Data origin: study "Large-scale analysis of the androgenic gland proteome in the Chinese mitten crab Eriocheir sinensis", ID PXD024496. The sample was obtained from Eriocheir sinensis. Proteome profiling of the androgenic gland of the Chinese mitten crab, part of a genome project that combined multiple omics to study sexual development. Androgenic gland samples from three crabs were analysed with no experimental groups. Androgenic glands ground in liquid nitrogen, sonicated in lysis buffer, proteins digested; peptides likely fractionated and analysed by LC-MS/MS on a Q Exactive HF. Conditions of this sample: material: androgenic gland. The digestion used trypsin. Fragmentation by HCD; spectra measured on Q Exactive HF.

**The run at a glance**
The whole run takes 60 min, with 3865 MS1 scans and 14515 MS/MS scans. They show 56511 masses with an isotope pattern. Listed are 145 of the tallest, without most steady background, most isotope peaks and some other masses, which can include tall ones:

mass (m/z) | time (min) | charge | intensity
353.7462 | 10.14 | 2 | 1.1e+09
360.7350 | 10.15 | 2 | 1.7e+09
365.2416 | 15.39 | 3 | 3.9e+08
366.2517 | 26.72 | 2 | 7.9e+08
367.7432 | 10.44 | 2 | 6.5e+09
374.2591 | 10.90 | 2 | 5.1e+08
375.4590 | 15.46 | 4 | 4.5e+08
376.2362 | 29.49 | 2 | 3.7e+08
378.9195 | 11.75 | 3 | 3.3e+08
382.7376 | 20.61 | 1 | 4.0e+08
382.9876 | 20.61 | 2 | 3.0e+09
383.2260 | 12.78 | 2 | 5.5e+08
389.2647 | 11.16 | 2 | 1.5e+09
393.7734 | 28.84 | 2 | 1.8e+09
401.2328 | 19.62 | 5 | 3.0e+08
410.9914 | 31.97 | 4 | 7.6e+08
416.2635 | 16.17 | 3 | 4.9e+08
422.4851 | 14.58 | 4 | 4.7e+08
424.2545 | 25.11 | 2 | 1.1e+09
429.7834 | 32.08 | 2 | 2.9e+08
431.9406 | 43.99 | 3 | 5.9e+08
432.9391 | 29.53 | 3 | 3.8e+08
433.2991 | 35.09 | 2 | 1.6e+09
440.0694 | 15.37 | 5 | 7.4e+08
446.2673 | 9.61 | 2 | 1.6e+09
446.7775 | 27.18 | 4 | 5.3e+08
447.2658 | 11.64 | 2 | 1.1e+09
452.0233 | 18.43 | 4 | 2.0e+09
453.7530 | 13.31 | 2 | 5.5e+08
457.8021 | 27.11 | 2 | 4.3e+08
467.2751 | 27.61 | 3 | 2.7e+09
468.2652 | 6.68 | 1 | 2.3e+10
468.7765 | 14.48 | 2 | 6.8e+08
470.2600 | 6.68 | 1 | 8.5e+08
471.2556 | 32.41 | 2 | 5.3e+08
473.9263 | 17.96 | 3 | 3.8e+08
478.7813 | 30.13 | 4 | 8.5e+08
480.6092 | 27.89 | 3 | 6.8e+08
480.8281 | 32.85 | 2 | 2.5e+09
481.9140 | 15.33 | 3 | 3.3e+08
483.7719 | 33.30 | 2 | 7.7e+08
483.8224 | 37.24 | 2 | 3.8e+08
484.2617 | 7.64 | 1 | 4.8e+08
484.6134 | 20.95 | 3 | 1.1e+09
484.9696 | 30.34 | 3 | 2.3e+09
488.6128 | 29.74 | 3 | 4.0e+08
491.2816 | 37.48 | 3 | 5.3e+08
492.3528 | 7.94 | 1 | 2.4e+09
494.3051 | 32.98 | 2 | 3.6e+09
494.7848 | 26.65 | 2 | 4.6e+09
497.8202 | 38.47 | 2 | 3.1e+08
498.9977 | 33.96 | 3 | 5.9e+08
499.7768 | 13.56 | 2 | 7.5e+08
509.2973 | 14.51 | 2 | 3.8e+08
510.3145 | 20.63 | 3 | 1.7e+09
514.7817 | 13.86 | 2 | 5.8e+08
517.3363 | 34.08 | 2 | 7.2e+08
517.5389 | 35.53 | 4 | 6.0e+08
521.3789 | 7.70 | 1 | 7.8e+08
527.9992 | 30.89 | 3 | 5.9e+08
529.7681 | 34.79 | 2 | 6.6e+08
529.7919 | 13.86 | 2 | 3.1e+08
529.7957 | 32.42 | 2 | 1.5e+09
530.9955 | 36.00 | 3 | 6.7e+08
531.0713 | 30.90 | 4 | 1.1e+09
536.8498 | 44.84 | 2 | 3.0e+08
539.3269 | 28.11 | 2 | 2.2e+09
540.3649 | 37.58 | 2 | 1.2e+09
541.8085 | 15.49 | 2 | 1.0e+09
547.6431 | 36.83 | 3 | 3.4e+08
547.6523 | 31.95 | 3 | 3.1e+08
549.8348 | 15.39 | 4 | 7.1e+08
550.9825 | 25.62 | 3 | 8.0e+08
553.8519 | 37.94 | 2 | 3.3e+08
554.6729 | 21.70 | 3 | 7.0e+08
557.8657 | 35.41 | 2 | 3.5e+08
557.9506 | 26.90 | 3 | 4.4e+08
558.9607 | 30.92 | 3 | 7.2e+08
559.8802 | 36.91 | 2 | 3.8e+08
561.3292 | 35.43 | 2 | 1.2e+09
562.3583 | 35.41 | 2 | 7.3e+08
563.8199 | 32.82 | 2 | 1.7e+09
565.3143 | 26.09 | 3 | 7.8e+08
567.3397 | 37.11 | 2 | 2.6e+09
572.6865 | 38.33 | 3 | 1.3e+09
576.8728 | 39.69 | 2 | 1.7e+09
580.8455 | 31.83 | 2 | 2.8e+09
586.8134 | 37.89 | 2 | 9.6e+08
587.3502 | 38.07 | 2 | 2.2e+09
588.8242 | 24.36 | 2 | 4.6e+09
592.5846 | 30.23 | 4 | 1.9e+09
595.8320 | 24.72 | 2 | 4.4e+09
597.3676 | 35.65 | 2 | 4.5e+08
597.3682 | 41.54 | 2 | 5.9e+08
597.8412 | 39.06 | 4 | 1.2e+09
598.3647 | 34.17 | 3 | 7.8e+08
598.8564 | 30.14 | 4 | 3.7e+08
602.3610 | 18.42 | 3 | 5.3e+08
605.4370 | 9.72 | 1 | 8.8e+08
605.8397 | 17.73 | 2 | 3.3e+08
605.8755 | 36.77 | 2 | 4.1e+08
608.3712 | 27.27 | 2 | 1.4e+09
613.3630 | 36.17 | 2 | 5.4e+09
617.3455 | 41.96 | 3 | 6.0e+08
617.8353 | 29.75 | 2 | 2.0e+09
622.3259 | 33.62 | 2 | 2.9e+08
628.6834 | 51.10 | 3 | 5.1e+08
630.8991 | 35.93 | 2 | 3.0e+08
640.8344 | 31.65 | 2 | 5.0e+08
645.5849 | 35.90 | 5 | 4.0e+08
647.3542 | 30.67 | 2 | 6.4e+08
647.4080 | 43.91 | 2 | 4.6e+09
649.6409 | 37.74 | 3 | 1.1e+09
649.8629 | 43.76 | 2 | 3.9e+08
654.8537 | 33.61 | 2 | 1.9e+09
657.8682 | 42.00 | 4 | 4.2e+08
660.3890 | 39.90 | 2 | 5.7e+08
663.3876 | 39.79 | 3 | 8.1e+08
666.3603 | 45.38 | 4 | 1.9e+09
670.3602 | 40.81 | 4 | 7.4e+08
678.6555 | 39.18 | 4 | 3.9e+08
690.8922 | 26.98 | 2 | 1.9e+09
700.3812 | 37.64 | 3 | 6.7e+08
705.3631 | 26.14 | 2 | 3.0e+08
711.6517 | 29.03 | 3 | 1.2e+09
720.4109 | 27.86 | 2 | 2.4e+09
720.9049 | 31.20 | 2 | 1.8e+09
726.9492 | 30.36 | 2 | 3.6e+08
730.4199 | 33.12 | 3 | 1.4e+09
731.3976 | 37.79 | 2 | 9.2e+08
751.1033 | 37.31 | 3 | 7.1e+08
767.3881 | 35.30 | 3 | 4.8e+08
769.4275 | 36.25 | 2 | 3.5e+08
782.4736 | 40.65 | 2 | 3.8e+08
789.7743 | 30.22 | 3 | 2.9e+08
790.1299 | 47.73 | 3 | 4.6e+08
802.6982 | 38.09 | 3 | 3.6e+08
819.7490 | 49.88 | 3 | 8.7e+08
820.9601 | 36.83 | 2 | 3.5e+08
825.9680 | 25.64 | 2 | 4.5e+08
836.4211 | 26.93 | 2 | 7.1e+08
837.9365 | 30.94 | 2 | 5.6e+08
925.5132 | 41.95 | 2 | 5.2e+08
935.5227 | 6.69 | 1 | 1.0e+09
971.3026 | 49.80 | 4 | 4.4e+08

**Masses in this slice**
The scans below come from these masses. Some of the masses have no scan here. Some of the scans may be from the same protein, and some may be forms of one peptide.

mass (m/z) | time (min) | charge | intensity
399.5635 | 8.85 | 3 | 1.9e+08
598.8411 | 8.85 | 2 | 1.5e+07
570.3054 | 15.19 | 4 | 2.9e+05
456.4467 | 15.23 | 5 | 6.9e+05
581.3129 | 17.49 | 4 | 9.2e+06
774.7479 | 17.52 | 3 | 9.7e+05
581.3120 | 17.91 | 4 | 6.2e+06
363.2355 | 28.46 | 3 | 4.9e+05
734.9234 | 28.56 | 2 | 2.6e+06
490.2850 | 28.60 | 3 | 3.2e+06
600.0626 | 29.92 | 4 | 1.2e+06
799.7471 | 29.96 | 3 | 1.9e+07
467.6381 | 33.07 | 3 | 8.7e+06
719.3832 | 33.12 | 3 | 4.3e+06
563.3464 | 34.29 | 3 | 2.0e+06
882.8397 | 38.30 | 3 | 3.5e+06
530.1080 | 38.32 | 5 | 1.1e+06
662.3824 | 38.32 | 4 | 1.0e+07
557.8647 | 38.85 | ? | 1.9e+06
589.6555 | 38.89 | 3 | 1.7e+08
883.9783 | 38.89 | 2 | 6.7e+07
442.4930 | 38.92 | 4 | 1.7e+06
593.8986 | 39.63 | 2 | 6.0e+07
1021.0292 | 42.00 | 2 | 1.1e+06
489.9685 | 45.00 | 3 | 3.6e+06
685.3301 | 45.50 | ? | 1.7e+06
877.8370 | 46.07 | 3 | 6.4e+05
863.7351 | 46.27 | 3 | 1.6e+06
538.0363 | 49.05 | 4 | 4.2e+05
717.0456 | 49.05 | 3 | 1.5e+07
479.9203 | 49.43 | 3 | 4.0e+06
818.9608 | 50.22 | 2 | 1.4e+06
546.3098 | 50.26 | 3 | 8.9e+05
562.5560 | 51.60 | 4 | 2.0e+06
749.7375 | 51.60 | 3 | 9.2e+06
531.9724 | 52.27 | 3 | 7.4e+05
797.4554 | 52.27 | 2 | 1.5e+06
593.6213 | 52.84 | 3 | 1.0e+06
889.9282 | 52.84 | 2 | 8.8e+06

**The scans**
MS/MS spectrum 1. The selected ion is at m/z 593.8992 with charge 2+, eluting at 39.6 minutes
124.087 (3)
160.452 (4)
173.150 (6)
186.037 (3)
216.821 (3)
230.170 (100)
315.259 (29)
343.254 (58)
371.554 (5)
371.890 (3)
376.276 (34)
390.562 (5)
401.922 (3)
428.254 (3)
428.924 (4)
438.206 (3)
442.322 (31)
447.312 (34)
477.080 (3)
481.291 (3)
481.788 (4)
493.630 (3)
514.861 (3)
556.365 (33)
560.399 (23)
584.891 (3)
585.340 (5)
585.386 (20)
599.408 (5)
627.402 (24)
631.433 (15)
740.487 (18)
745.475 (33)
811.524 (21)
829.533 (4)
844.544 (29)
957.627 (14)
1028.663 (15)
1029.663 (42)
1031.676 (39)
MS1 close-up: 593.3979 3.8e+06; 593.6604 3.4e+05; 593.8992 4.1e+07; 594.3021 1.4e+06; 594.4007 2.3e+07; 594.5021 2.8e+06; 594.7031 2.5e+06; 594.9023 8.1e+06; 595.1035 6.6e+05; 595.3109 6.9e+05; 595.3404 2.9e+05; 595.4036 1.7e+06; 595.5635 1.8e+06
Candidates, best first:
1. (tmt)-LVGQIAK(tmt) (50%)
2. (tmt)-LVGIQAK(tmt) (15%)
Explained peaks (best match):
tag ion: 230.170
a1: 315.259
b1: 343.254
y1: 376.276
b2: 442.322
y2: 447.312
y3: 560.399
precursor-18(2+): 584.891
precursor-17(2+): 585.386
a4: 599.408
b4: 627.402
b5: 740.487
y5: 745.475
b6: 811.524
y6: 844.544

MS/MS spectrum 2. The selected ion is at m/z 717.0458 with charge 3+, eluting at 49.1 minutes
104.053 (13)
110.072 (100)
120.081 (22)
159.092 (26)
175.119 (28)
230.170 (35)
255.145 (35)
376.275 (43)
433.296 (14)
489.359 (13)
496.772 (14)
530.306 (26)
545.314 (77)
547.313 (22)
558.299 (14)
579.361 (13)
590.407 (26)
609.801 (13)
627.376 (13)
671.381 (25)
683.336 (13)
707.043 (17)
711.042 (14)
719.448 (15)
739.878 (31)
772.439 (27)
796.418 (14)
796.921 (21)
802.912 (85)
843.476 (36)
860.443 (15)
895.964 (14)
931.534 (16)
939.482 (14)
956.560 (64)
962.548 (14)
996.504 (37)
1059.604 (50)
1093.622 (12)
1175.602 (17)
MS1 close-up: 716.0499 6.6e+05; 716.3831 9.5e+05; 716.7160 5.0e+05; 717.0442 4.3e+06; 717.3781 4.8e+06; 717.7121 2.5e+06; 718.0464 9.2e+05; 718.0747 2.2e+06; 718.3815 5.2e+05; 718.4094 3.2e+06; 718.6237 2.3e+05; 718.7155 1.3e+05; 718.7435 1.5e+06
Candidates, best first:
1. (tmt)-SLDSWRDEFLIQASPR (99%)
Explained peaks:
imm F: 120.081
imm W: 159.092
y1: 175.119
tag ion: 230.170
y2-17: 255.145
b3: 545.314
y5: 558.299
b8(2+): 609.801
y6: 671.381
b9(2+): 683.336
precursor-18(3+): 711.042
b10(2+): 739.878
b11(2+): 796.418
b11(2+) isotope: 796.921
y13(2+): 802.912
b12(2+): 860.443
b13(2+): 895.964
y8: 931.534
b14(2+): 939.482
y10: 1175.602

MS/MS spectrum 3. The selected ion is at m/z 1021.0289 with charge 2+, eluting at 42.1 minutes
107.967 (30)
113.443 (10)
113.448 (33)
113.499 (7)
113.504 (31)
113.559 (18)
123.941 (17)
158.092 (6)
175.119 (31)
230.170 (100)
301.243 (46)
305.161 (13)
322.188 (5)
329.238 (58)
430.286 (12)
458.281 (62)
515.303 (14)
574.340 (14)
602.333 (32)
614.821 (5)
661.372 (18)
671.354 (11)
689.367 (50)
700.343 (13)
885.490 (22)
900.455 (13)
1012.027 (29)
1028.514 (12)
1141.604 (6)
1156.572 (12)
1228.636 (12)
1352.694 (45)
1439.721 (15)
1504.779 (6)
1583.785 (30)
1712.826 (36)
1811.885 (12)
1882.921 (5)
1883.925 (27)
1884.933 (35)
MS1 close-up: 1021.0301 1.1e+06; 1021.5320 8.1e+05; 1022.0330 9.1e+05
Candidates, best first:
1. (tmt)-VEGSSPVQQSLYSQFR (99%)
Explained peaks:
y1-17: 158.092
y1: 175.119
tag ion: 230.170
a1: 301.243
y2-17: 305.161
y2: 322.188
b1: 329.238
a2: 430.286
b2: 458.281
b3: 515.303
a4: 574.340
b4: 602.333
a5: 661.372
b5-18: 671.354
b5: 689.367
y5: 700.343
b7: 885.490
y7: 900.455
precursor-18(2+): 1012.027
y8: 1028.514
b9: 1141.604
y9: 1156.572
b10: 1228.636
y11: 1352.694
y12: 1439.721
b12: 1504.779
y14: 1583.785
y15: 1712.826

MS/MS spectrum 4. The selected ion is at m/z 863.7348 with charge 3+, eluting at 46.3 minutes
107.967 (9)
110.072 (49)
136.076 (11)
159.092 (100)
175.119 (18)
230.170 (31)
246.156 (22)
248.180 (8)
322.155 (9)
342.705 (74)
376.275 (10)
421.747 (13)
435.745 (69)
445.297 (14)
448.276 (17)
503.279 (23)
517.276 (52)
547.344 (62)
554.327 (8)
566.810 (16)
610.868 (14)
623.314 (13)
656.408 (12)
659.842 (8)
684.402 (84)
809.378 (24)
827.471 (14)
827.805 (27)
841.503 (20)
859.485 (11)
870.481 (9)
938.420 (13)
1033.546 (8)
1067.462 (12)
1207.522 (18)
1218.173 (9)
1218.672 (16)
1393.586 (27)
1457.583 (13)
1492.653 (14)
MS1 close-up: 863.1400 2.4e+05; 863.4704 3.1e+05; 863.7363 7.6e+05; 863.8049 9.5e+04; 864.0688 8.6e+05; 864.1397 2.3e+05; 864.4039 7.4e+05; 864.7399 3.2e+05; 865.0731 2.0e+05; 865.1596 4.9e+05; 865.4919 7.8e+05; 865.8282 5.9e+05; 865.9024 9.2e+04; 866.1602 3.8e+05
Candidates, best first:
1. (tmt)-AFVHWYVGEGM(ox)EEGEFTEAR (99%)
Explained peaks:
imm H: 110.072
imm Y: 136.076
imm W: 159.092
y1: 175.119
tag ion: 230.170
y2: 246.156
b4(2+): 342.705
b5(2+): 435.745
b2: 448.276
b6(2+): 517.276
b3: 547.344
b7(2+): 566.810
y5: 623.314
a4: 656.408
b9(2+): 659.842
b4: 684.402
y7: 809.378
b5: 870.481
y8: 938.420
b6: 1033.546
y9: 1067.462
y11-64: 1207.522
y13-64: 1393.586
y13: 1457.583
y14-64: 1492.653

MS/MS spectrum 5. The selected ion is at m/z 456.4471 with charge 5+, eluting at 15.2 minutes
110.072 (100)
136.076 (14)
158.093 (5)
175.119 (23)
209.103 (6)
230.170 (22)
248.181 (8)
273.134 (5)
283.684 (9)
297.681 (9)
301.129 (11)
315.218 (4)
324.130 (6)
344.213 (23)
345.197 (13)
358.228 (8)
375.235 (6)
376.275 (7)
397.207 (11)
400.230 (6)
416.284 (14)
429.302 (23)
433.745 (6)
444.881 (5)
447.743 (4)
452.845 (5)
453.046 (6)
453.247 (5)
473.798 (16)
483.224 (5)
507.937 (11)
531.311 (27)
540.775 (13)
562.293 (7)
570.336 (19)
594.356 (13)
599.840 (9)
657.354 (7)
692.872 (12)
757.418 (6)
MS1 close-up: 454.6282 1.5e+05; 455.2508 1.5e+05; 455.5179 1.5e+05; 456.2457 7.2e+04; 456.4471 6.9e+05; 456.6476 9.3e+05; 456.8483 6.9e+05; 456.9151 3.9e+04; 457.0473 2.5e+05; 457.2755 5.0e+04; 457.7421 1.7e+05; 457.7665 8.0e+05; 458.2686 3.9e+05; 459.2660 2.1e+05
Candidates, best first:
1. (tmt)-NIHYHADHDDK(tmt)VTVR (99%)
Explained peaks:
imm H: 110.072
imm Y: 136.076
y1-17: 158.093
y1: 175.119
int HA: 209.103
tag ion: 230.170
int HY-28: 273.134
b3(2+): 297.681
int HY: 301.129
int HAD: 324.130
b1: 344.213
y3: 375.235
y8(3+): 400.230
y5(2+): 416.284
a2: 429.302
b9(3+): 444.881
b5(2+): 447.743
precursor-18(5+): 452.845
precursor-17(5+): 453.046
precursor-17(5+) isotope: 453.247
y6(2+): 473.798
b10(3+): 483.224
y11(3+): 507.937
y7(2+): 531.311
b7(2+): 540.775
y12(3+): 562.293
b3: 594.356
y8(2+): 599.840
y9(2+): 657.354
y10(2+): 692.872
b4: 757.418

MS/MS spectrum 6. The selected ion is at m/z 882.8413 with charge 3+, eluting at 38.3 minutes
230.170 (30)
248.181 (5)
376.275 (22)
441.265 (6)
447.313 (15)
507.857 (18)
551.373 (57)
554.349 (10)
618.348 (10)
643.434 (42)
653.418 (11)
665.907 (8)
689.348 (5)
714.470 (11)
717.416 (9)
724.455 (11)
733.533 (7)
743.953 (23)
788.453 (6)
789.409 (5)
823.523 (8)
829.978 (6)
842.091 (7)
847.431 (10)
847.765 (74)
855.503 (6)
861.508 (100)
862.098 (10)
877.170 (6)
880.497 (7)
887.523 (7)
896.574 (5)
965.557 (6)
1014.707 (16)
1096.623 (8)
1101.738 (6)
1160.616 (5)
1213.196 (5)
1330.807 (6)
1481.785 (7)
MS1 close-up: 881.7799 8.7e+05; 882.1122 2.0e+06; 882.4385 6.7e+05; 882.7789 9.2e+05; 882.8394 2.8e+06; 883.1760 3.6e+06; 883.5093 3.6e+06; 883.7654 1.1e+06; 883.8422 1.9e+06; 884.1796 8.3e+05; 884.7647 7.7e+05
Candidates, best first:
1. (tmt)-M(ox)GAIVAVTGDGVNDSPALK(tmt)K(tmt) (99%)
Explained peaks:
tag ion: 230.170
y1: 376.275
b3-64: 441.265
y5(2+): 507.857
y6(2+): 551.373
b4-64: 554.349
b4: 618.348
b5-64: 653.418
y8(2+): 665.907
b5: 717.416
b6-64: 724.455
y2: 733.533
y10(2+): 743.953
b6: 788.453
b7-64: 823.523
y12(2+): 829.978
precursor-64(3+): 861.508
precursor-17(3+): 877.170
y13(2+): 880.497
b7: 887.523
y15(2+): 965.557
y5: 1014.707
b10-64: 1096.623
y6: 1101.738
b10: 1160.616
y8: 1330.807
b14-64: 1481.785

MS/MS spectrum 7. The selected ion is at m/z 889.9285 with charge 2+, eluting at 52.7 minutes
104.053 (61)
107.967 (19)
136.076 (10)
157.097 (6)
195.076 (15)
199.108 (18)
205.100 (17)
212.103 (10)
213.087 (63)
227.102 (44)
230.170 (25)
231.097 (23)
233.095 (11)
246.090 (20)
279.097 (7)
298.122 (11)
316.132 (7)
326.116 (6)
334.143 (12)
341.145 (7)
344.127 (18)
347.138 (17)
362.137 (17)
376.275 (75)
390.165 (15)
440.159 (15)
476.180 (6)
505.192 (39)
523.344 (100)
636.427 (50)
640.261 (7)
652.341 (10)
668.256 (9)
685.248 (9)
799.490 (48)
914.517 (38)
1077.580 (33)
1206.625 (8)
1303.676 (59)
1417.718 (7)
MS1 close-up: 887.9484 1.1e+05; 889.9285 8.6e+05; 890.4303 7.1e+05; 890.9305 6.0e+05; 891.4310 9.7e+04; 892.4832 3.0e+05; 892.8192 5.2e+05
Candidates, best first:
1. (ac)-STMNPEYDYLFK(tmt) (99%)
Explained peaks:
imm M: 104.053
imm Y: 136.076
int PE-28: 199.108
int TM-28: 205.100
int NP: 212.103
b2-18: 213.087
int PE: 227.102
tag ion: 230.170
b2: 231.097
int TM: 233.095
int MN: 246.090
int YD: 279.097
a3: 334.143
int NPE: 341.145
b3-18: 344.127
int TMN: 347.138
b3: 362.137
y1: 376.275
int PEY: 390.165
b4: 476.180
int PEYD: 505.192
y2: 523.344
y3: 636.427
y8(2+): 652.341
int PEYDY: 668.256
b6-17: 685.248
y4: 799.490
y5: 914.517
y6: 1077.580
y7: 1206.625
y8: 1303.676
y9: 1417.718

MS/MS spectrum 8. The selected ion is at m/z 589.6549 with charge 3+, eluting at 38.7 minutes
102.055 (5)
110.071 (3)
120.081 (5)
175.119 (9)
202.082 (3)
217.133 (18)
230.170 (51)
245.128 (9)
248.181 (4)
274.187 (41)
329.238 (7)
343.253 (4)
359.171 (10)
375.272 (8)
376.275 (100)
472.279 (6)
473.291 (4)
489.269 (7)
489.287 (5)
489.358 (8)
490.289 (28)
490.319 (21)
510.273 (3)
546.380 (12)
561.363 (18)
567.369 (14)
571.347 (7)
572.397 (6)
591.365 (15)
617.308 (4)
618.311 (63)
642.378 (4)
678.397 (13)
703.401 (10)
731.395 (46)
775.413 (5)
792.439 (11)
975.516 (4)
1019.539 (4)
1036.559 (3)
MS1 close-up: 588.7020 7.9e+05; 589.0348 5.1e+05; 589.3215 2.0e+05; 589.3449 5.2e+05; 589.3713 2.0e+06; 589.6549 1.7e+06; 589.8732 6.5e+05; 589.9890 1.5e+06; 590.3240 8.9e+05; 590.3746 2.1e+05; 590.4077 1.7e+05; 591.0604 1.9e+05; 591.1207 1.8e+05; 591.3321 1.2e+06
Candidates, best first:
1. (tmt)-VC(cam)EIPFNSTNK(tmt) (99%)
Explained peaks:
imm E: 102.055
imm F: 120.081
int NS: 202.082
int PF-28: 217.133
tag ion: 230.170
int PF: 245.128
b1: 329.238
int PFN: 359.171
y1: 376.275
y2-17: 473.291
b2: 489.269
y2: 490.319
y7-17(2+): 510.273
y3: 591.365
b3: 618.311
y4: 678.397
a4: 703.401
b4: 731.395
y5-17: 775.413
y5: 792.439
b6: 975.516
y7-17: 1019.539
y7: 1036.559

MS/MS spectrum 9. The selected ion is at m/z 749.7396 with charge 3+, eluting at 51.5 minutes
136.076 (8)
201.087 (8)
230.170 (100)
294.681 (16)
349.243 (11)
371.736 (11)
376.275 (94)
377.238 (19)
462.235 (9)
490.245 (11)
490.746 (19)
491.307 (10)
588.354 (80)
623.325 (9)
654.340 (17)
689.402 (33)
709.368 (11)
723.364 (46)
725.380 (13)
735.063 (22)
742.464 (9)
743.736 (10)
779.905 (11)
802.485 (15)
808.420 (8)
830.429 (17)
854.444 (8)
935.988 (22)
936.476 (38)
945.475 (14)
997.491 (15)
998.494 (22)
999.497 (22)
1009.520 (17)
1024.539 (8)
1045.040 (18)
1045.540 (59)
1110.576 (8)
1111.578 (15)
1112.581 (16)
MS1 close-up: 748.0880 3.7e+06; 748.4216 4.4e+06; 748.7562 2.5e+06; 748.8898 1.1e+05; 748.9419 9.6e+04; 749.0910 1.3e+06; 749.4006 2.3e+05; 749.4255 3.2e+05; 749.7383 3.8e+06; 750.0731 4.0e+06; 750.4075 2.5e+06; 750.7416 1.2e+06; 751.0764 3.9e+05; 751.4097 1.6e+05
Candidates, best first:
1. (tmt)-FGGYAQSGLLAEITPDK(tmt) + a sodium ion in place of a proton (+21.982 Da) (site open) (90%)
Explained peaks:
imm Y: 136.076
tag ion: 230.170
y3(2+): 294.681
a1: 349.243
y1: 376.275
b1: 377.238
y3: 588.354
b4: 654.340
y4: 689.402
b5: 725.380
precursor-18(3+): 743.736
y5: 802.485
y16(2+): 935.988
y6-17: 936.476
b8: 997.491
y7: 1024.539
b9: 1110.576

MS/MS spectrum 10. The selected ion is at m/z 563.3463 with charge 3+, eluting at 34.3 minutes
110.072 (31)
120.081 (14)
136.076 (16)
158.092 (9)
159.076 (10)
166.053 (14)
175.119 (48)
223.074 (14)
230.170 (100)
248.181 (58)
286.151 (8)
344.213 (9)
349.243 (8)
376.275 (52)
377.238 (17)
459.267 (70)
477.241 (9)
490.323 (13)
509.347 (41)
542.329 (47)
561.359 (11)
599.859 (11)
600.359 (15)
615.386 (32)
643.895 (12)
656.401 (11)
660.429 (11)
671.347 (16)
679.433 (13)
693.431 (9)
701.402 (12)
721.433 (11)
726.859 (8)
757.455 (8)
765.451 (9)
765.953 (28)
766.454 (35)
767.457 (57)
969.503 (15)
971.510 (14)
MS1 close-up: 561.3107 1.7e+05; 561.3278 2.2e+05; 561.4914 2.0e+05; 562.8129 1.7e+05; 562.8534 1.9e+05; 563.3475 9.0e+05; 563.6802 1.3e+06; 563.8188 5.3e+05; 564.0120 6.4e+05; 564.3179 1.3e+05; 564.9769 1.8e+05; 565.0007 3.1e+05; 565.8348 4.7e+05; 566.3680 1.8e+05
Candidates, best first:
1. (tmt)-FIAVK(tmt)PDGVQR (99%)
Explained peaks:
imm F: 120.081
y1-17: 158.092
y1: 175.119
tag ion: 230.170
y2-17: 286.151
a1: 349.243
b1: 377.238
y4: 459.267
b2: 490.323
b5(2+): 509.347
b3: 561.359
y9(2+): 599.859
y9(2+) isotope: 600.359
b7(2+): 615.386
b8(2+): 643.895
y10(2+): 656.401
b4: 660.429
y6: 671.347
b9(2+): 693.431
b10(2+): 757.455

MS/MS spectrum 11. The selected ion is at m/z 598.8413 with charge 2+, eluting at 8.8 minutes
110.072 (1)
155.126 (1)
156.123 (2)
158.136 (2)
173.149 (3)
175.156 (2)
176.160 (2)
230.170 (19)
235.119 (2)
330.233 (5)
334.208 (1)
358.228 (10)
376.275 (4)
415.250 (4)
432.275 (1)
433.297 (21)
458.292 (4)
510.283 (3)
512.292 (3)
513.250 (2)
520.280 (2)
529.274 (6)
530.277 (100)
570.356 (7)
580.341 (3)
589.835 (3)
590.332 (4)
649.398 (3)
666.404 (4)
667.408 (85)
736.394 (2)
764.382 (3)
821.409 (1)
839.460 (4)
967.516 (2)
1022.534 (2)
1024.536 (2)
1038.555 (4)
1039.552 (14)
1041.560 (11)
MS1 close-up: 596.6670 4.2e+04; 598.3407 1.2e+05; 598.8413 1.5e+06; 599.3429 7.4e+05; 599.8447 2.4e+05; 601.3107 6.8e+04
Candidates, best first:
1. (tmt)-QGDPHGK(tmt) (98%)
Explained peaks:
imm H: 110.072
tag ion: 230.170
int PH: 235.119
a1: 330.233
y4(2+): 334.208
b1: 358.228
y1: 376.275
b2: 415.250
y2: 433.297
b3-17: 513.250
b3: 530.277
y3: 570.356
precursor-18(2+): 589.835
precursor-17(2+): 590.332
y4-18: 649.398
y4: 667.408
a5: 736.394
b5: 764.382
b6: 821.409
y6: 839.460

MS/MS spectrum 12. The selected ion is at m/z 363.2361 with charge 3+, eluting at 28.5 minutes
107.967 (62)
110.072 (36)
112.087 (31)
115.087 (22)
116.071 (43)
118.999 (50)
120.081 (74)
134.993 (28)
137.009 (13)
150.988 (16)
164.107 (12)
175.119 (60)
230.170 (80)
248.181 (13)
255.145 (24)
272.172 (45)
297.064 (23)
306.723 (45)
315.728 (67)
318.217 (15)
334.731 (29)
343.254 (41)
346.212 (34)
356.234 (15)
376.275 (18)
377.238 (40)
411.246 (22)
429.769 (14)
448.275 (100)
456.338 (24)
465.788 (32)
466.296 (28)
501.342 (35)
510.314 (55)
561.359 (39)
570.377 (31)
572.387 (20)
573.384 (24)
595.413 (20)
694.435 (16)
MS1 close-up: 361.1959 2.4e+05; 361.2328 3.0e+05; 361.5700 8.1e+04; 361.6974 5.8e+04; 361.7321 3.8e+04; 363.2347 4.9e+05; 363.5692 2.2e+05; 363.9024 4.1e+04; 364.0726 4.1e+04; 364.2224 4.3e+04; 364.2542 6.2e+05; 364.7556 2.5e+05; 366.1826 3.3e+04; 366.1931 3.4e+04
Candidates, best first:
1. (tmt)-FAIVRPR (99%)
Explained peaks:
imm R-17: 112.087
imm F: 120.081
y1: 175.119
tag ion: 230.170
y2-17: 255.145
y2: 272.172
y6(2+): 356.234
b1: 377.238
y3-17: 411.246
b2: 448.275
y4-17: 510.314
b3: 561.359
y6-17: 694.435

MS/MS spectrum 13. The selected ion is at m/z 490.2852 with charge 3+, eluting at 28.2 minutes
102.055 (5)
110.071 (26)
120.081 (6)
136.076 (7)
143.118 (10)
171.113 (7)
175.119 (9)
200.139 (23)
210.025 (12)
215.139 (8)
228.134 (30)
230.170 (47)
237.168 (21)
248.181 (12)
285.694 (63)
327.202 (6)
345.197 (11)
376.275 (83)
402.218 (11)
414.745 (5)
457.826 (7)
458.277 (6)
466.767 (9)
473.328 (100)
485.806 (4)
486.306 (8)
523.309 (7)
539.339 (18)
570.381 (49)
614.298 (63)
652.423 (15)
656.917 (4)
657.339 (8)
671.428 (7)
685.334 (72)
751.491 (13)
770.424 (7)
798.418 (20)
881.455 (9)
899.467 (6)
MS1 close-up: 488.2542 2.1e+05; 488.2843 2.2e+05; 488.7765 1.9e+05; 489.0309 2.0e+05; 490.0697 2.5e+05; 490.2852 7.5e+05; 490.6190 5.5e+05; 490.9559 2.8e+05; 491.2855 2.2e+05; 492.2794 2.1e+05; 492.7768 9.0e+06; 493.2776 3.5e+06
Candidates, best first:
1. (tmt)-DGPN(deam)ALTPPK(tmt) (98%)
Explained peaks:
int LT: 215.139
tag ion: 230.170
y2(2+): 237.168
y3(2+): 285.694
b1: 345.197
y1: 376.275
b2: 402.218
y2: 473.328
y3: 570.381
b4: 614.298
a5: 657.339
y4: 671.428
b5: 685.334
a6: 770.424
b6: 798.418
b7-18: 881.455
b7: 899.467

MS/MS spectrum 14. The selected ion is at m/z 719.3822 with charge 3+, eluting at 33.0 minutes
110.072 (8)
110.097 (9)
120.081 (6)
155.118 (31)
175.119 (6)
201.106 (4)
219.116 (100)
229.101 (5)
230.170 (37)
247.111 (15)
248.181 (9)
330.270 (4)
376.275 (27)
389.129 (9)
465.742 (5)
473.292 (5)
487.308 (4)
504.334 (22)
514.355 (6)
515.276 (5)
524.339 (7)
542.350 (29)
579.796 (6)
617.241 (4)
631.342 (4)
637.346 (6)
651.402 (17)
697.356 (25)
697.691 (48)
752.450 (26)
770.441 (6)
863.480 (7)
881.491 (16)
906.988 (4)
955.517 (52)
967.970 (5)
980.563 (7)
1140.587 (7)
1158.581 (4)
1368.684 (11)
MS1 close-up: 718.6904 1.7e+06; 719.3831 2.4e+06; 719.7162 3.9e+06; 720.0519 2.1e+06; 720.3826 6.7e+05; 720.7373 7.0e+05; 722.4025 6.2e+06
Candidates, best first:
1. M(ox)VPSK(tmt)PMC(cam)VETFQK(tmt) (99%)
Explained peaks:
imm F: 120.081
a2: 219.116
b2-18: 229.101
tag ion: 230.170
b2: 247.111
y1: 376.275
int PMC(cam): 389.129
y2-17: 487.308
y2: 504.334
int PSK(tmt)-18: 524.339
int PSK(tmt): 542.350
int PMC(cam)VE: 617.241
y12(3+): 637.346
y3: 651.402
y4: 752.450
b5-18: 770.441
y10(2+): 863.480
y5: 881.491
y11(2+): 906.988
y12(2+): 955.517
y6: 980.563
y7: 1140.587
y9: 1368.684

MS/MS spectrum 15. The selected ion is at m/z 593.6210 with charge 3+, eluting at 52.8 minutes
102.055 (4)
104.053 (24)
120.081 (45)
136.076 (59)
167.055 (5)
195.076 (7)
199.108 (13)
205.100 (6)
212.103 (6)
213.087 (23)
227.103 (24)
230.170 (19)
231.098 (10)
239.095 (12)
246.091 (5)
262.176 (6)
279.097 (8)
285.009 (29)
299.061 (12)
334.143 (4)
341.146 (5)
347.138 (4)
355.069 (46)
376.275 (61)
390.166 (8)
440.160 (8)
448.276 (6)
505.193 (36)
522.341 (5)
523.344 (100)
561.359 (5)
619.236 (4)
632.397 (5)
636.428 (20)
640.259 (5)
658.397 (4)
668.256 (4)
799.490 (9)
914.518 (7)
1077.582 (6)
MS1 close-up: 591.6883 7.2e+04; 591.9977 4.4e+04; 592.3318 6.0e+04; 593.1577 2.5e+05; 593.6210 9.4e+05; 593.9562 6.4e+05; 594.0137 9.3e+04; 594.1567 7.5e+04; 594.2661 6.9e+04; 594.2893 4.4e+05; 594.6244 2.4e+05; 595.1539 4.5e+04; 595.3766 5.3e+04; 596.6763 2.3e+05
Same neutral mass as scan 7, at another charge and at about the same time. Shared peaks include that scan's b2, y1, y2, y3, y4, y5 and y6.
Candidates, best first:
1. (ac)-STMNPEYDYLFK(tmt) (99%)
Explained peaks:
a1: 102.055
imm M: 104.053
imm F: 120.081
imm Y: 136.076
int PE-28: 199.108
int NP: 212.103
b2-18: 213.087
int PE: 227.103
tag ion: 230.170
b2: 231.098
int MN: 246.091
y2(2+): 262.176
int YD: 279.097
a3: 334.143
int NPE: 341.146
int TMN: 347.138
y1: 376.275
int PEY: 390.166
int PEYD: 505.193
y2: 523.344
y3: 636.428
int PEYDY: 668.256
y4: 799.490
y5: 914.518
y6: 1077.582

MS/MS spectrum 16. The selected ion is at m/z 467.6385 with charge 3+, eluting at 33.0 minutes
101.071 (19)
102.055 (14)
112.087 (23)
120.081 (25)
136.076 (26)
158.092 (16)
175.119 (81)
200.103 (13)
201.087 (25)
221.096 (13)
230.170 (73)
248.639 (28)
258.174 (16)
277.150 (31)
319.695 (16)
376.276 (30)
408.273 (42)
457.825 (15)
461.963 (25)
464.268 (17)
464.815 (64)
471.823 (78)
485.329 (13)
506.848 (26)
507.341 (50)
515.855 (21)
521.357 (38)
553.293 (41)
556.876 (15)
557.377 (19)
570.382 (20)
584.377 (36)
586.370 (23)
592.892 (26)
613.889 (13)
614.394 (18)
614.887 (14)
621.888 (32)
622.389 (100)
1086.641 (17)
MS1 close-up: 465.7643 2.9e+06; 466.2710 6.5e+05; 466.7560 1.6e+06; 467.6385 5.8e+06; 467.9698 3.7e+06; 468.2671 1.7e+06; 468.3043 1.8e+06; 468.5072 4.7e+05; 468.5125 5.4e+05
Candidates, best first:
1. (tmt)-VK(tmt)ELLANR (95%)
Explained peaks:
imm E: 102.055
imm R-17: 112.087
y1-17: 158.092
y1: 175.119
tag ion: 230.170
b3(2+): 408.273
precursor-17(3+): 461.963
b4(2+): 464.815
b5(2+): 521.357
b6(2+): 556.876
b6(2+) isotope: 557.377
y5: 586.370

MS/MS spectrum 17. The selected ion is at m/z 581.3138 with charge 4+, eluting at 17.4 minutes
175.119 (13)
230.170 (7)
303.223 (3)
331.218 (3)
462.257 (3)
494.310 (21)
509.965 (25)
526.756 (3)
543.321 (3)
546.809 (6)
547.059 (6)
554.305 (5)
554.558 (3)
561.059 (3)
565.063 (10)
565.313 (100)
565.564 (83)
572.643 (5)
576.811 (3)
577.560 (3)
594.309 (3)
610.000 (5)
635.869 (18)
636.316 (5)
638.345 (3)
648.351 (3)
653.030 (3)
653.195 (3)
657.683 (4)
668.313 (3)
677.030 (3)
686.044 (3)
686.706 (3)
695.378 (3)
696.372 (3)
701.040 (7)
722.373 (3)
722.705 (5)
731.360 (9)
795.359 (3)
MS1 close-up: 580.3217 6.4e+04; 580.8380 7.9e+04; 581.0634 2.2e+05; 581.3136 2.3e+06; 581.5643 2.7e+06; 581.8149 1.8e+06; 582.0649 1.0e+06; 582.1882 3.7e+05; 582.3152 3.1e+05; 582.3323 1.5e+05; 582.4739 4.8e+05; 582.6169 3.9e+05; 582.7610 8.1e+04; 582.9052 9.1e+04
Candidates, best first:
1. (tmt)-TMM(ox)GETRPADSK(tmt)PGTIR (70%)
2. (tmt)-TM(ox)MGETRPADSK(tmt)PGTIR (5%)
Explained peaks (best match):
y1: 175.119
tag ion: 230.170
a1: 303.223
b1: 331.218
b2: 462.257
y7(2+): 494.310
y12(3+): 509.965
b7(2+): 526.756
y5: 543.321
precursor-64(4+): 565.313
precursor-64(4+) isotope: 565.564
precursor-18(4+): 576.811
y10(2+): 635.869
b10(2+): 668.313
b5-64: 731.360
b5: 795.359

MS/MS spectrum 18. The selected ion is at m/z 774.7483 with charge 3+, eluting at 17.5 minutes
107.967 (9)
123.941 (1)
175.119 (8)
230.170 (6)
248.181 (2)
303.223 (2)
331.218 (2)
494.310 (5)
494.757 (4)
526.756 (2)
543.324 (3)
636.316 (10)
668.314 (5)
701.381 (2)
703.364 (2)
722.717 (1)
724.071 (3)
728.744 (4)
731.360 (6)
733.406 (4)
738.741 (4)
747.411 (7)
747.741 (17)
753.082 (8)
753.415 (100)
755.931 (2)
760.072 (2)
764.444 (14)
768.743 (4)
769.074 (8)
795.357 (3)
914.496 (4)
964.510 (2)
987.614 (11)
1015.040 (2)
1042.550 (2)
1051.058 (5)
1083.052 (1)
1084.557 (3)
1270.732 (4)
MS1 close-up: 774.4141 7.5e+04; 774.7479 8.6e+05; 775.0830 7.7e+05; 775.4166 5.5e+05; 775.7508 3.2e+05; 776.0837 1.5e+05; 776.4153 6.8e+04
Candidates, best first:
1. (tmt)-TM(ox)MGETRPADSK(tmt)PGTIR (45%)
2. (tmt)-TMM(ox)GETRPADSK(tmt)PGTIR (45%)
Explained peaks (best match):
y1: 175.119
tag ion: 230.170
a1: 303.223
b1: 331.218
y7(2+): 494.310
b7(2+): 526.756
y5: 543.324
b10(2+): 668.314
b5-64: 731.360
precursor-64(3+): 753.415
y12-17(2+): 755.931
y12(2+): 764.444
precursor-18(3+): 768.743
precursor-17(3+): 769.074
b5: 795.357
y7: 987.614
y10: 1270.732

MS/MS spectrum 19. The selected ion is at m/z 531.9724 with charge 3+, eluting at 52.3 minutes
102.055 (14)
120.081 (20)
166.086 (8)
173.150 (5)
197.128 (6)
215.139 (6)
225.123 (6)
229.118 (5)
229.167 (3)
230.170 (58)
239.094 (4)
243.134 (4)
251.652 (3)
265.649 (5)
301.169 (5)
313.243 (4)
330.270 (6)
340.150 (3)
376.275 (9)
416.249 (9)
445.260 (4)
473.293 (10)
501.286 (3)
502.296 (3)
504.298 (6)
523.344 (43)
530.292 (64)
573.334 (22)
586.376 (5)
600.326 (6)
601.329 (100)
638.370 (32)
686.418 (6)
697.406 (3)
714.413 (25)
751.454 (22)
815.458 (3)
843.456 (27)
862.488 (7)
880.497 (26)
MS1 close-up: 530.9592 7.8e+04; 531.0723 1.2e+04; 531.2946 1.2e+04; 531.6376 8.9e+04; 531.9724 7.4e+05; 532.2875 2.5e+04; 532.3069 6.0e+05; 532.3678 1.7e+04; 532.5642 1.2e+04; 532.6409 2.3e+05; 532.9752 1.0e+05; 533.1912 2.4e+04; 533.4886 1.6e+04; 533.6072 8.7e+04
Candidates, best first:
1. (tmt)-WNAIELDK(tmt)F (99%)
Explained peaks:
imm E: 102.055
imm F: 120.081
y1: 166.086
int IE-28: 215.139
int IE-18: 225.123
int LD: 229.118
tag ion: 230.170
int IE: 243.134
b1: 416.249
int DK(tmt): 473.293
a2: 502.296
y2: 523.344
b2: 530.292
a3: 573.334
int LDK(tmt): 586.376
b3: 601.329
y3: 638.370
a4: 686.418
b4: 714.413
y4: 751.454
a5: 815.458
b5: 843.456
y5-18: 862.488
y5: 880.497

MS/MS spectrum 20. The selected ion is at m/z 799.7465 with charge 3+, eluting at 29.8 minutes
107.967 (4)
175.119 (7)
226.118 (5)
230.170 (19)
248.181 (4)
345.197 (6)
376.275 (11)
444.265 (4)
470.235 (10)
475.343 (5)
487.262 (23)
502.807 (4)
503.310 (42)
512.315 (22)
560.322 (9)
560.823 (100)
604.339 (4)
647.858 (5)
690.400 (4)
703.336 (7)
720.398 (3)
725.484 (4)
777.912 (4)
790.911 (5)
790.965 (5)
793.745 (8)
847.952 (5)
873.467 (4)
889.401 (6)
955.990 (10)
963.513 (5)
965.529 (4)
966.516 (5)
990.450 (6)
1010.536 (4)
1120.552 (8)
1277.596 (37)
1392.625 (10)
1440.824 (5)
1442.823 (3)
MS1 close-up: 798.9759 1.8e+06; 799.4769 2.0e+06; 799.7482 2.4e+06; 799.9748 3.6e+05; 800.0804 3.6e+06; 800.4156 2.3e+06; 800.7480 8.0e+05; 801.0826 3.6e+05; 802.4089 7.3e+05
Candidates, best first:
1. (tmt)-GFK(tmt)VDN(deam)SSLTGESEPQSR (99%)
Explained peaks:
y1: 175.119
int PQ: 226.118
tag ion: 230.170
y4-17: 470.235
y4: 487.262
b5(2+): 503.310
b6(2+): 560.823
b7(2+): 604.339
b8(2+): 647.858
y6: 703.336
precursor-18(3+): 793.745
b12(2+): 847.952
y8: 889.401
b14(2+): 955.990
y9: 990.450
y12: 1277.596
y13: 1392.625

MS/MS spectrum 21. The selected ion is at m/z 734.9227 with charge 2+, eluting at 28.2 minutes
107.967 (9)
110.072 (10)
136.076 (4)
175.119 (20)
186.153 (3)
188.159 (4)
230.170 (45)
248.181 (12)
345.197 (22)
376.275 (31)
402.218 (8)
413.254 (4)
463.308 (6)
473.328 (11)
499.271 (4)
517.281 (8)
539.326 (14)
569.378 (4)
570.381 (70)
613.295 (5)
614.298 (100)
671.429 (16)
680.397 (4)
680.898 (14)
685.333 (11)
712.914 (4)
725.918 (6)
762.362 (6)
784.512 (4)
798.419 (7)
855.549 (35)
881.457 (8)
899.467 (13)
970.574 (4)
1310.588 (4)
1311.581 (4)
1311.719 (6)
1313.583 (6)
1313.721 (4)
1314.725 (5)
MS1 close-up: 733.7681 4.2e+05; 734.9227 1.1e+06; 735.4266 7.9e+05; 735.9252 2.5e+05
Same neutral mass as scan 13, in a different charge state and at about the same time. The peaks in common include scan 13's b4, b5, b6, b7, y1, y2, y3 and y4.
Candidates, best first:
1. (tmt)-DGPN(deam)ALTPPK(tmt) (99%)
Explained peaks:
tag ion: 230.170
b1: 345.197
y1: 376.275
b2: 402.218
y2: 473.328
b3: 499.271
y3: 570.381
b4: 614.298
y4: 671.429
b5: 685.333
precursor-18(2+): 725.918
y5: 784.512
b6: 798.419
y6: 855.549
b7-18: 881.457
b7: 899.467
y7: 970.574

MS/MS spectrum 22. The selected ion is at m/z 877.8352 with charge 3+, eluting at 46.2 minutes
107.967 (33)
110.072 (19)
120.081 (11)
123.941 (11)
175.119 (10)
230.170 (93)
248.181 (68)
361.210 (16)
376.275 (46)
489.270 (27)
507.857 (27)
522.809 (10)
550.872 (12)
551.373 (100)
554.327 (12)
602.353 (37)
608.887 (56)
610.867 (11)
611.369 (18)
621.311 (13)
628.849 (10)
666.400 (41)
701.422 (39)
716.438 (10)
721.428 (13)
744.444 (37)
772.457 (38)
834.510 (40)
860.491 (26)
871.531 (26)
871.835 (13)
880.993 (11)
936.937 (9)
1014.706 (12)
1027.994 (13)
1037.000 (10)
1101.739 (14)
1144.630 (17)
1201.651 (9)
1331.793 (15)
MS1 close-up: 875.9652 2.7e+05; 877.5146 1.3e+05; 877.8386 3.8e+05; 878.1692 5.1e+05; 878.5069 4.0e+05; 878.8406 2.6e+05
Relative to scan 6, the neutral mass is about 15.02 Da lighter. The peaks in common include scan 6's y1, y5, y5(2+), y6 and y6(2+).
Candidates, best first:
1. (tmt)-MGAIVAVTGDGVN(deam)DSPALK(tmt)K(tmt) (98%)
Explained peaks:
tag ion: 230.170
b1: 361.210
y1: 376.275
b3: 489.270
y5(2+): 507.857
y6(2+): 551.373
b4: 602.353
y7(2+): 608.887
y8(2+): 666.400
b5: 701.422
y10(2+): 744.444
b6: 772.457
b7: 871.531
precursor-18(3+): 871.835
y13(2+): 880.993
y5: 1014.706
y6: 1101.739
b10: 1144.630
b11: 1201.651
y8: 1331.793

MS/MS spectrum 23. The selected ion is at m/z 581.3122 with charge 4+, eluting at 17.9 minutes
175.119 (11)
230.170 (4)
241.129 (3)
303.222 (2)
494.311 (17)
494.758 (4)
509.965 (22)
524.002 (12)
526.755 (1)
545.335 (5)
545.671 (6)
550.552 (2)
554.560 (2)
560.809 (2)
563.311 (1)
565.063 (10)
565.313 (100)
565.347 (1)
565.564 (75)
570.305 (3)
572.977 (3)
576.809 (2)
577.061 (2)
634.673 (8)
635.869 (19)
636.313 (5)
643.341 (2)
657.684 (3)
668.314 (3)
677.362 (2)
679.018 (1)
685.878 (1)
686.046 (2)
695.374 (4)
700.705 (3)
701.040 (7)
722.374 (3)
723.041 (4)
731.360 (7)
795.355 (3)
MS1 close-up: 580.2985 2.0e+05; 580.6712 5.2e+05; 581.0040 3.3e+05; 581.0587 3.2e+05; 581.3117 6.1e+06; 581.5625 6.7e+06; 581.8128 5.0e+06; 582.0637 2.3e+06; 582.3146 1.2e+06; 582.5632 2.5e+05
Candidates, best first:
1. (tmt)-TMM(ox)GETRPADSK(tmt)PGTIR (20%)
2. (tmt)-TM(ox)MGETRPADSK(tmt)PGTIR (20%)
Explained peaks (best match):
y1: 175.119
tag ion: 230.170
a1: 303.222
y7(2+): 494.311
y12(3+): 509.965
b7(2+): 526.755
precursor-64(4+): 565.313
precursor-64(4+) isotope: 565.564
precursor-18(4+): 576.809
precursor-17(4+): 577.061
y10(2+): 635.869
b10(2+): 668.314
b15(3+): 679.018
b5-64: 731.360
b5: 795.355

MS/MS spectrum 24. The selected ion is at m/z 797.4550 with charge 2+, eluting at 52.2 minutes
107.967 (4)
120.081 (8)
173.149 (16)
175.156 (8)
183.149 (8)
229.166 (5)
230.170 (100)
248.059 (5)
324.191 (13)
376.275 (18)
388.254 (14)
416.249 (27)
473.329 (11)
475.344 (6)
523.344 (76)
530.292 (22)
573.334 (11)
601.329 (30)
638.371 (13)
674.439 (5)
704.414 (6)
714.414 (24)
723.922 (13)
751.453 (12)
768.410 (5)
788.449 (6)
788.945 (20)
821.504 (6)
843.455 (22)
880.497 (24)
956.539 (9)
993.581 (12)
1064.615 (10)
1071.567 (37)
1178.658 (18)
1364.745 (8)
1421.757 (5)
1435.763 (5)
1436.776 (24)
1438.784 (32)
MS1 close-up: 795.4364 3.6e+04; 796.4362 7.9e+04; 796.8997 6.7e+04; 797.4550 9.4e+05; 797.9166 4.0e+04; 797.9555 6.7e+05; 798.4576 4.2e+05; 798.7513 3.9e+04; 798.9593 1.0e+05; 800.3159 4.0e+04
Same neutral mass as scan 19, at another charge and at about the same time. Recurring here: scan 19's b2, b3, b4, b5, y2, y3, y4 and y5.
Candidates, best first:
1. (tmt)-WNAIELDK(tmt)F (99%)
Explained peaks:
imm F: 120.081
tag ion: 230.170
a1: 388.254
b1: 416.249
y2: 523.344
b2: 530.292
a3: 573.334
b3: 601.329
y3: 638.371
b4: 714.414
y4: 751.453
precursor-18(2+): 788.449
precursor-17(2+): 788.945
b5: 843.455
y5: 880.497
b6: 956.539
y6: 993.581
y7: 1064.615
b7: 1071.567
y8: 1178.658

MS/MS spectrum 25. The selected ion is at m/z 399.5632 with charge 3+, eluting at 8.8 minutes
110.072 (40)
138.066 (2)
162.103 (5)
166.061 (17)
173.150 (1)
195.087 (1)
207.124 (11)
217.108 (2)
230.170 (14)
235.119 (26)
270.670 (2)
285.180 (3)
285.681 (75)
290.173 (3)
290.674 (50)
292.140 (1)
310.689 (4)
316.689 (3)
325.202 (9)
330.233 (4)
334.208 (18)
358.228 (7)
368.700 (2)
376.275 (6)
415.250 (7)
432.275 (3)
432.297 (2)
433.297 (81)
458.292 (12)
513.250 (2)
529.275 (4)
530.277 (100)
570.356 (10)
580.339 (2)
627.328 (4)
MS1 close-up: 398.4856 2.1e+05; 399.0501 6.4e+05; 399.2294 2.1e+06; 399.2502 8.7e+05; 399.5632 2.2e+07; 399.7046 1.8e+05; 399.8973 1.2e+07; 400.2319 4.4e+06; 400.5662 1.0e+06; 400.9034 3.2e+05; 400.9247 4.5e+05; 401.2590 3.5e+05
The same neutral mass as scan 11, in a different charge state and at about the same time. Shared peaks include that scan's b1, b2, b3, y1, y2, y3 and y4(2+).
Candidates, best first:
1. (tmt)-QGDPHGK(tmt) (98%)
Explained peaks:
imm H: 110.072
int HG: 195.087
int PH-28: 207.124
tag ion: 230.170
int PH: 235.119
y3(2+): 285.681
int PHG: 292.140
a1: 330.233
y4(2+): 334.208
b1: 358.228
y1: 376.275
b2: 415.250
y2: 433.297
b3-17: 513.250
b3: 530.277
y3: 570.356
b4: 627.328

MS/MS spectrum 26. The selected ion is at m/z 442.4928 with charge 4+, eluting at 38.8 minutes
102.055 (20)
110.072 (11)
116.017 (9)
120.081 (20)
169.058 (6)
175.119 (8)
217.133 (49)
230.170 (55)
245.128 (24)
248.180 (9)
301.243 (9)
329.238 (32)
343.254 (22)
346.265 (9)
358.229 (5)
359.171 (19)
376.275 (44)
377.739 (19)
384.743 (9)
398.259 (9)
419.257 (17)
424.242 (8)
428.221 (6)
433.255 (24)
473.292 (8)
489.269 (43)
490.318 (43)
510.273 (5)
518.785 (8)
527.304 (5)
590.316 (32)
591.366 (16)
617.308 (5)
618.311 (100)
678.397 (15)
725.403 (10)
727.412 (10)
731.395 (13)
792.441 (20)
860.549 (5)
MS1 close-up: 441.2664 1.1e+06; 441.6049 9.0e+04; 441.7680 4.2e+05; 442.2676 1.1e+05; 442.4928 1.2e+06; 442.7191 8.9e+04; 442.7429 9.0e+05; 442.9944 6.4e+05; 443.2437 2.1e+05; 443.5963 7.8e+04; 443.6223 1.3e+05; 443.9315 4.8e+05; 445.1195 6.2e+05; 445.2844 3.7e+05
The same neutral mass as scan 8, at another charge and at about the same time. The peaks in common include that scan's b2, b3, b4, y1, y2, y3, y4 and y5.
Candidates, best first:
1. (tmt)-VC(cam)EIPFNSTNK(tmt) (99%)
Explained peaks:
imm E: 102.055
imm F: 120.081
int PF-28: 217.133
tag ion: 230.170
int PF: 245.128
a1: 301.243
b1: 329.238
int PFN: 359.171
y1: 376.275
y2-17: 473.292
b2: 489.269
y2: 490.318
y7-17(2+): 510.273
y7(2+): 518.785
a3: 590.316
y3: 591.366
b3: 618.311
y4: 678.397
b4: 731.395
y5: 792.441

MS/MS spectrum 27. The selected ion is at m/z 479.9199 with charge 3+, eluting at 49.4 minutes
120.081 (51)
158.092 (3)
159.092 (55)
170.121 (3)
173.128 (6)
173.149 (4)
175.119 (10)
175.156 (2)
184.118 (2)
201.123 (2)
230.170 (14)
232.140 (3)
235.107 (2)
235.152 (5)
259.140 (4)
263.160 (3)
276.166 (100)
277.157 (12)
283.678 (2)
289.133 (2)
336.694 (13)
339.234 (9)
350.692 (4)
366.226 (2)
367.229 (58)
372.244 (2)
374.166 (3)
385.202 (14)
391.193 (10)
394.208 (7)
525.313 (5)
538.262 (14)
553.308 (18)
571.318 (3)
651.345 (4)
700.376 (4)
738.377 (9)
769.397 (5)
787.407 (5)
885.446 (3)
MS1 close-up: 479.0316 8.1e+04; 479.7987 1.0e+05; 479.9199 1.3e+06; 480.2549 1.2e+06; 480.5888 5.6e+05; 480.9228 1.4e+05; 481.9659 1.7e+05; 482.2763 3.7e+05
Candidates, best first:
1. (tmt)-HWFSLFN(deam)TR (99%)
Explained peaks:
imm F: 120.081
y1-17: 158.092
imm W: 159.092
int SL-28: 173.128
y1: 175.119
b1(2+): 184.118
int SL: 201.123
tag ion: 230.170
int FS: 235.107
y2-17: 259.140
y2: 276.166
b2(2+): 277.157
a1: 339.234
b3(2+): 350.692
b1: 367.229
y3-17: 374.166
b4-18(2+): 385.202
y3: 391.193
b4(2+): 394.208
a2: 525.313
y4: 538.262
b2: 553.308
y5: 651.345
b3: 700.376
y6: 738.377
b4-18: 769.397
b4: 787.407
y7: 885.446

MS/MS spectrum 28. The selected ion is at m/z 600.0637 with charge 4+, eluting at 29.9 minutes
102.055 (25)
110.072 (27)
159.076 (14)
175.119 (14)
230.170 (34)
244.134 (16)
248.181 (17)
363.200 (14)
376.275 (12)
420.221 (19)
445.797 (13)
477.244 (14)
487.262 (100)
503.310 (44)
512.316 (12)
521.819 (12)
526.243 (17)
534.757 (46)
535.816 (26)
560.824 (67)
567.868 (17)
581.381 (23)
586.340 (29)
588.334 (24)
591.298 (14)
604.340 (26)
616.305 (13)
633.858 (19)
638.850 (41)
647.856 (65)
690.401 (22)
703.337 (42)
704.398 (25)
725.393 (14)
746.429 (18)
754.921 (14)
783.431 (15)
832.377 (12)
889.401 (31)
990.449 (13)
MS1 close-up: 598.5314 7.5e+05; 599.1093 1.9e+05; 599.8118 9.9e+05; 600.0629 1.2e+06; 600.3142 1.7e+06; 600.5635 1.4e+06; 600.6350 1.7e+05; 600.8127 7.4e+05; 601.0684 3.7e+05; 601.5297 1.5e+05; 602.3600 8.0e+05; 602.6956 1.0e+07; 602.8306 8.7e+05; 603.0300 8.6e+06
The same neutral mass as scan 20, in a different charge state and at about the same time. Shared peaks include that scan's b6(2+), b7(2+), b8(2+), y1, y4, y6, y8 and y9.
Candidates, best first:
1. (tmt)-GFK(tmt)VDN(deam)SSLTGESEPQSR (98%)
Explained peaks:
imm E: 102.055
int TG: 159.076
y1: 175.119
tag ion: 230.170
y4(2+): 244.134
b4(2+): 445.797
y4: 487.262
b5(2+): 503.310
b6(2+): 560.824
b7(2+): 604.340
y5: 616.305
b8-18(2+): 638.850
b8(2+): 647.856
y6: 703.337
b9(2+): 704.398
b10(2+): 754.921
b11(2+): 783.431
y7: 832.377
y8: 889.401
y9: 990.449

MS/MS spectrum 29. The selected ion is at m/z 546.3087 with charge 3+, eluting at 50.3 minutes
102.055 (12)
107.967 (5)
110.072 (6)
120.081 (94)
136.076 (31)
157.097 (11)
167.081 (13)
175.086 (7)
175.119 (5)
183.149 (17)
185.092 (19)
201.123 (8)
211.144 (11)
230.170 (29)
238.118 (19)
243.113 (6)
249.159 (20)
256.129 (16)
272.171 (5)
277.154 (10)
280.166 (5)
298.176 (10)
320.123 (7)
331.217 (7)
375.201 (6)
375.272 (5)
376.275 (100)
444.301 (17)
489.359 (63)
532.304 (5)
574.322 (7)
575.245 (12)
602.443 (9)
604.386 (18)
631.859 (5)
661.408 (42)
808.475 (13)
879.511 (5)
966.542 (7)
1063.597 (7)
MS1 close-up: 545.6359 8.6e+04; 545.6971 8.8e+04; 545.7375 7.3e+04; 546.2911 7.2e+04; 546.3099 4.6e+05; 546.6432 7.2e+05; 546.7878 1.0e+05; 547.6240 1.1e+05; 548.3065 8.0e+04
Candidates, best first:
1. IYSPIPSAFGDLK(tmt) (99%)
Explained peaks:
imm F: 120.081
imm Y: 136.076
int SP-28: 157.097
int SP-18: 167.081
int PI-28: 183.149
int SP: 185.092
int PI: 211.144
tag ion: 230.170
int PSA-18: 238.118
a2: 249.159
int PSA: 256.129
b2: 277.154
int SPI-18: 280.166
int SPI: 298.176
int FGD: 320.123
y1: 376.275
y2: 489.359
y8(2+): 532.304
b5: 574.322
int PSAFGD: 575.245
y3: 604.386
y4: 661.408
y5: 808.475
y6: 879.511
y7: 966.542
y8: 1063.597

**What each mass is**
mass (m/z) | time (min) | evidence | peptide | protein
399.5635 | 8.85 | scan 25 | (tmt)-QGDPHGK(tmt) | Hemocyanin subunit 6 (K4EJG5)
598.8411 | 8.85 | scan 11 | (tmt)-QGDPHGK(tmt) | Hemocyanin subunit 6 (K4EJG5)
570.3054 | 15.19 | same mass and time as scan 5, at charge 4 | (tmt)-NIHYHADHDDK(tmt)VTVR | Hemocyanin subunit 1 (A0A8K1X2Y2)
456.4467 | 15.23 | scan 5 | (tmt)-NIHYHADHDDK(tmt)VTVR | Hemocyanin subunit 1 (A0A8K1X2Y2)
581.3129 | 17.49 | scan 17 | (tmt)-TMM(ox)GETRPADSK(tmt)PGTIR (uncertain) | Nucleoside diphosphate kinase (E7CHR6), if the peptide is right
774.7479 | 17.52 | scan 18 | (tmt)-TM(ox)MGETRPADSK(tmt)PGTIR (site uncertain) | Nucleoside diphosphate kinase (E7CHR6)
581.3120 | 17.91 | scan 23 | (tmt)-TMM(ox)GETRPADSK(tmt)PGTIR (only a guess) | Nucleoside diphosphate kinase (E7CHR6), if the peptide is right
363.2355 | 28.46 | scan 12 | (tmt)-FAIVRPR | Xrn2
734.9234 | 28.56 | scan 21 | (tmt)-DGPN(deam)ALTPPK(tmt) | Sodium/potassium-transporting ATPase subunit alpha (R4VGQ9)
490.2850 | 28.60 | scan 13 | (tmt)-DGPN(deam)ALTPPK(tmt) | Sodium/potassium-transporting ATPase subunit alpha (R4VGQ9)
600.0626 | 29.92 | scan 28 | (tmt)-GFK(tmt)VDN(deam)SSLTGESEPQSR | Sodium/potassium-transporting ATPase subunit alpha (R4VGQ9)
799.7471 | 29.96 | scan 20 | (tmt)-GFK(tmt)VDN(deam)SSLTGESEPQSR | Sodium/potassium-transporting ATPase subunit alpha (R4VGQ9)
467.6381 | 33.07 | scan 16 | (tmt)-VK(tmt)ELLANR | Heat shock protein 70 (A0A8K1X2Y3)
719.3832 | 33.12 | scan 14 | M(ox)VPSK(tmt)PMC(cam)VETFQK(tmt) | Elongation factor 1-alpha (A0A2D1N515)
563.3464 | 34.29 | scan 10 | (tmt)-FIAVK(tmt)PDGVQR | Nucleoside diphosphate kinase (E7CHR6)
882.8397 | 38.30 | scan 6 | (tmt)-M(ox)GAIVAVTGDGVNDSPALK(tmt)K(tmt) | Sodium/potassium-transporting ATPase subunit alpha (R4VGQ9)
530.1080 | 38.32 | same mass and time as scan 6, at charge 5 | (tmt)-M(ox)GAIVAVTGDGVNDSPALK(tmt)K(tmt) | Sodium/potassium-transporting ATPase subunit alpha (R4VGQ9)
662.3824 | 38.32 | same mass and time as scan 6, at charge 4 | (tmt)-M(ox)GAIVAVTGDGVNDSPALK(tmt)K(tmt) | Sodium/potassium-transporting ATPase subunit alpha (R4VGQ9)
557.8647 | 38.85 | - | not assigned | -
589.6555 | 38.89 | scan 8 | (tmt)-VC(cam)EIPFNSTNK(tmt) | Sodium/potassium-transporting ATPase subunit alpha (R4VGQ9)
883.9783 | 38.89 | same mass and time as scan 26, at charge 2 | (tmt)-VC(cam)EIPFNSTNK(tmt) | Sodium/potassium-transporting ATPase subunit alpha (R4VGQ9)
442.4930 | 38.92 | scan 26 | (tmt)-VC(cam)EIPFNSTNK(tmt) | Sodium/potassium-transporting ATPase subunit alpha (R4VGQ9)
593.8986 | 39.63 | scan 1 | (tmt)-LVGQIAK(tmt) (uncertain) | -
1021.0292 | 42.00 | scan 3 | (tmt)-VEGSSPVQQSLYSQFR | Cystathionine beta-synthase (A0AAU7YU58)
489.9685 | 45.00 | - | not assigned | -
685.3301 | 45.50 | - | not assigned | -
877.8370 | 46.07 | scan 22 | (tmt)-MGAIVAVTGDGVN(deam)DSPALK(tmt)K(tmt) | Sodium/potassium-transporting ATPase subunit alpha (R4VGQ9)
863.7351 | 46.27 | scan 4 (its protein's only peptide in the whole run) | (tmt)-AFVHWYVGEGM(ox)EEGEFTEAR | TUBA (rests on one peptide)
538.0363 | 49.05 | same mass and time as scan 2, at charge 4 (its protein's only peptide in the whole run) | (tmt)-SLDSWRDEFLIQASPR | Rab7 (A0A4Y6HT99) (rests on one peptide)
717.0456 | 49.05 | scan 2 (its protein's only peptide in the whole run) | (tmt)-SLDSWRDEFLIQASPR | Rab7 (A0A4Y6HT99) (rests on one peptide)
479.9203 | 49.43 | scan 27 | (tmt)-HWFSLFN(deam)TR | Hemocyanin subunit 1 (A0A8K1X2Y2)
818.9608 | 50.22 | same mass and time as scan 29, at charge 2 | IYSPIPSAFGDLK(tmt) | Hemocyanin subunit 1 (A0A8K1X2Y2)
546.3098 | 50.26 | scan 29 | IYSPIPSAFGDLK(tmt) | Hemocyanin subunit 1 (A0A8K1X2Y2)
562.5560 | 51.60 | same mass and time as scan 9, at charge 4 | (tmt)-FGGYAQSGLLAEITPDK(tmt) with a sodium ion in place of a proton (+21.982 Da); the site is not settled | malE
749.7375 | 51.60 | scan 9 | (tmt)-FGGYAQSGLLAEITPDK(tmt) with a sodium ion in place of a proton (+21.982 Da); the site is not settled | malE
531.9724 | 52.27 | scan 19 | (tmt)-WNAIELDK(tmt)F | Hemocyanin subunit 6 (K4EJG5)
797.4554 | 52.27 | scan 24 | (tmt)-WNAIELDK(tmt)F | Hemocyanin subunit 6 (K4EJG5)
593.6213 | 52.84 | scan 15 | (ac)-STMNPEYDYLFK(tmt) | Rab-1 (L7RUN6)
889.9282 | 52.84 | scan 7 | (ac)-STMNPEYDYLFK(tmt) | Rab-1 (L7RUN6)

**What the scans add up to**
- Scans 5, 27 and 29: 3 peptides of Hemocyanin subunit 1 (A0A8K1X2Y2, Eriocheir sinensis). These scans cover residues 21-33, 71-79 and 460-474 of its 649 residues.
- Scans 6, 8, 13, 20, 21, 22, 26 and 28: 4 peptides of Sodium/potassium-transporting ATPase subunit alpha (R4VGQ9, Eriocheir sinensis). These scans cover residues 89-98, 224-241, 491-501 and 722-741 of its 1037 residues.
- Scans 10 and 18: 2 peptides of Nucleoside diphosphate kinase (E7CHR6, Eriocheir sinensis). These scans cover residues 7-17 and 88-104 of its 151 residues. Scans 17 and 23 may belong here too.
- Scans 11, 19, 24 and 25: 2 peptides of Hemocyanin subunit 6 (K4EJG5, Eriocheir sinensis). These scans cover residues 389-395 and 535-543 of its 688 residues.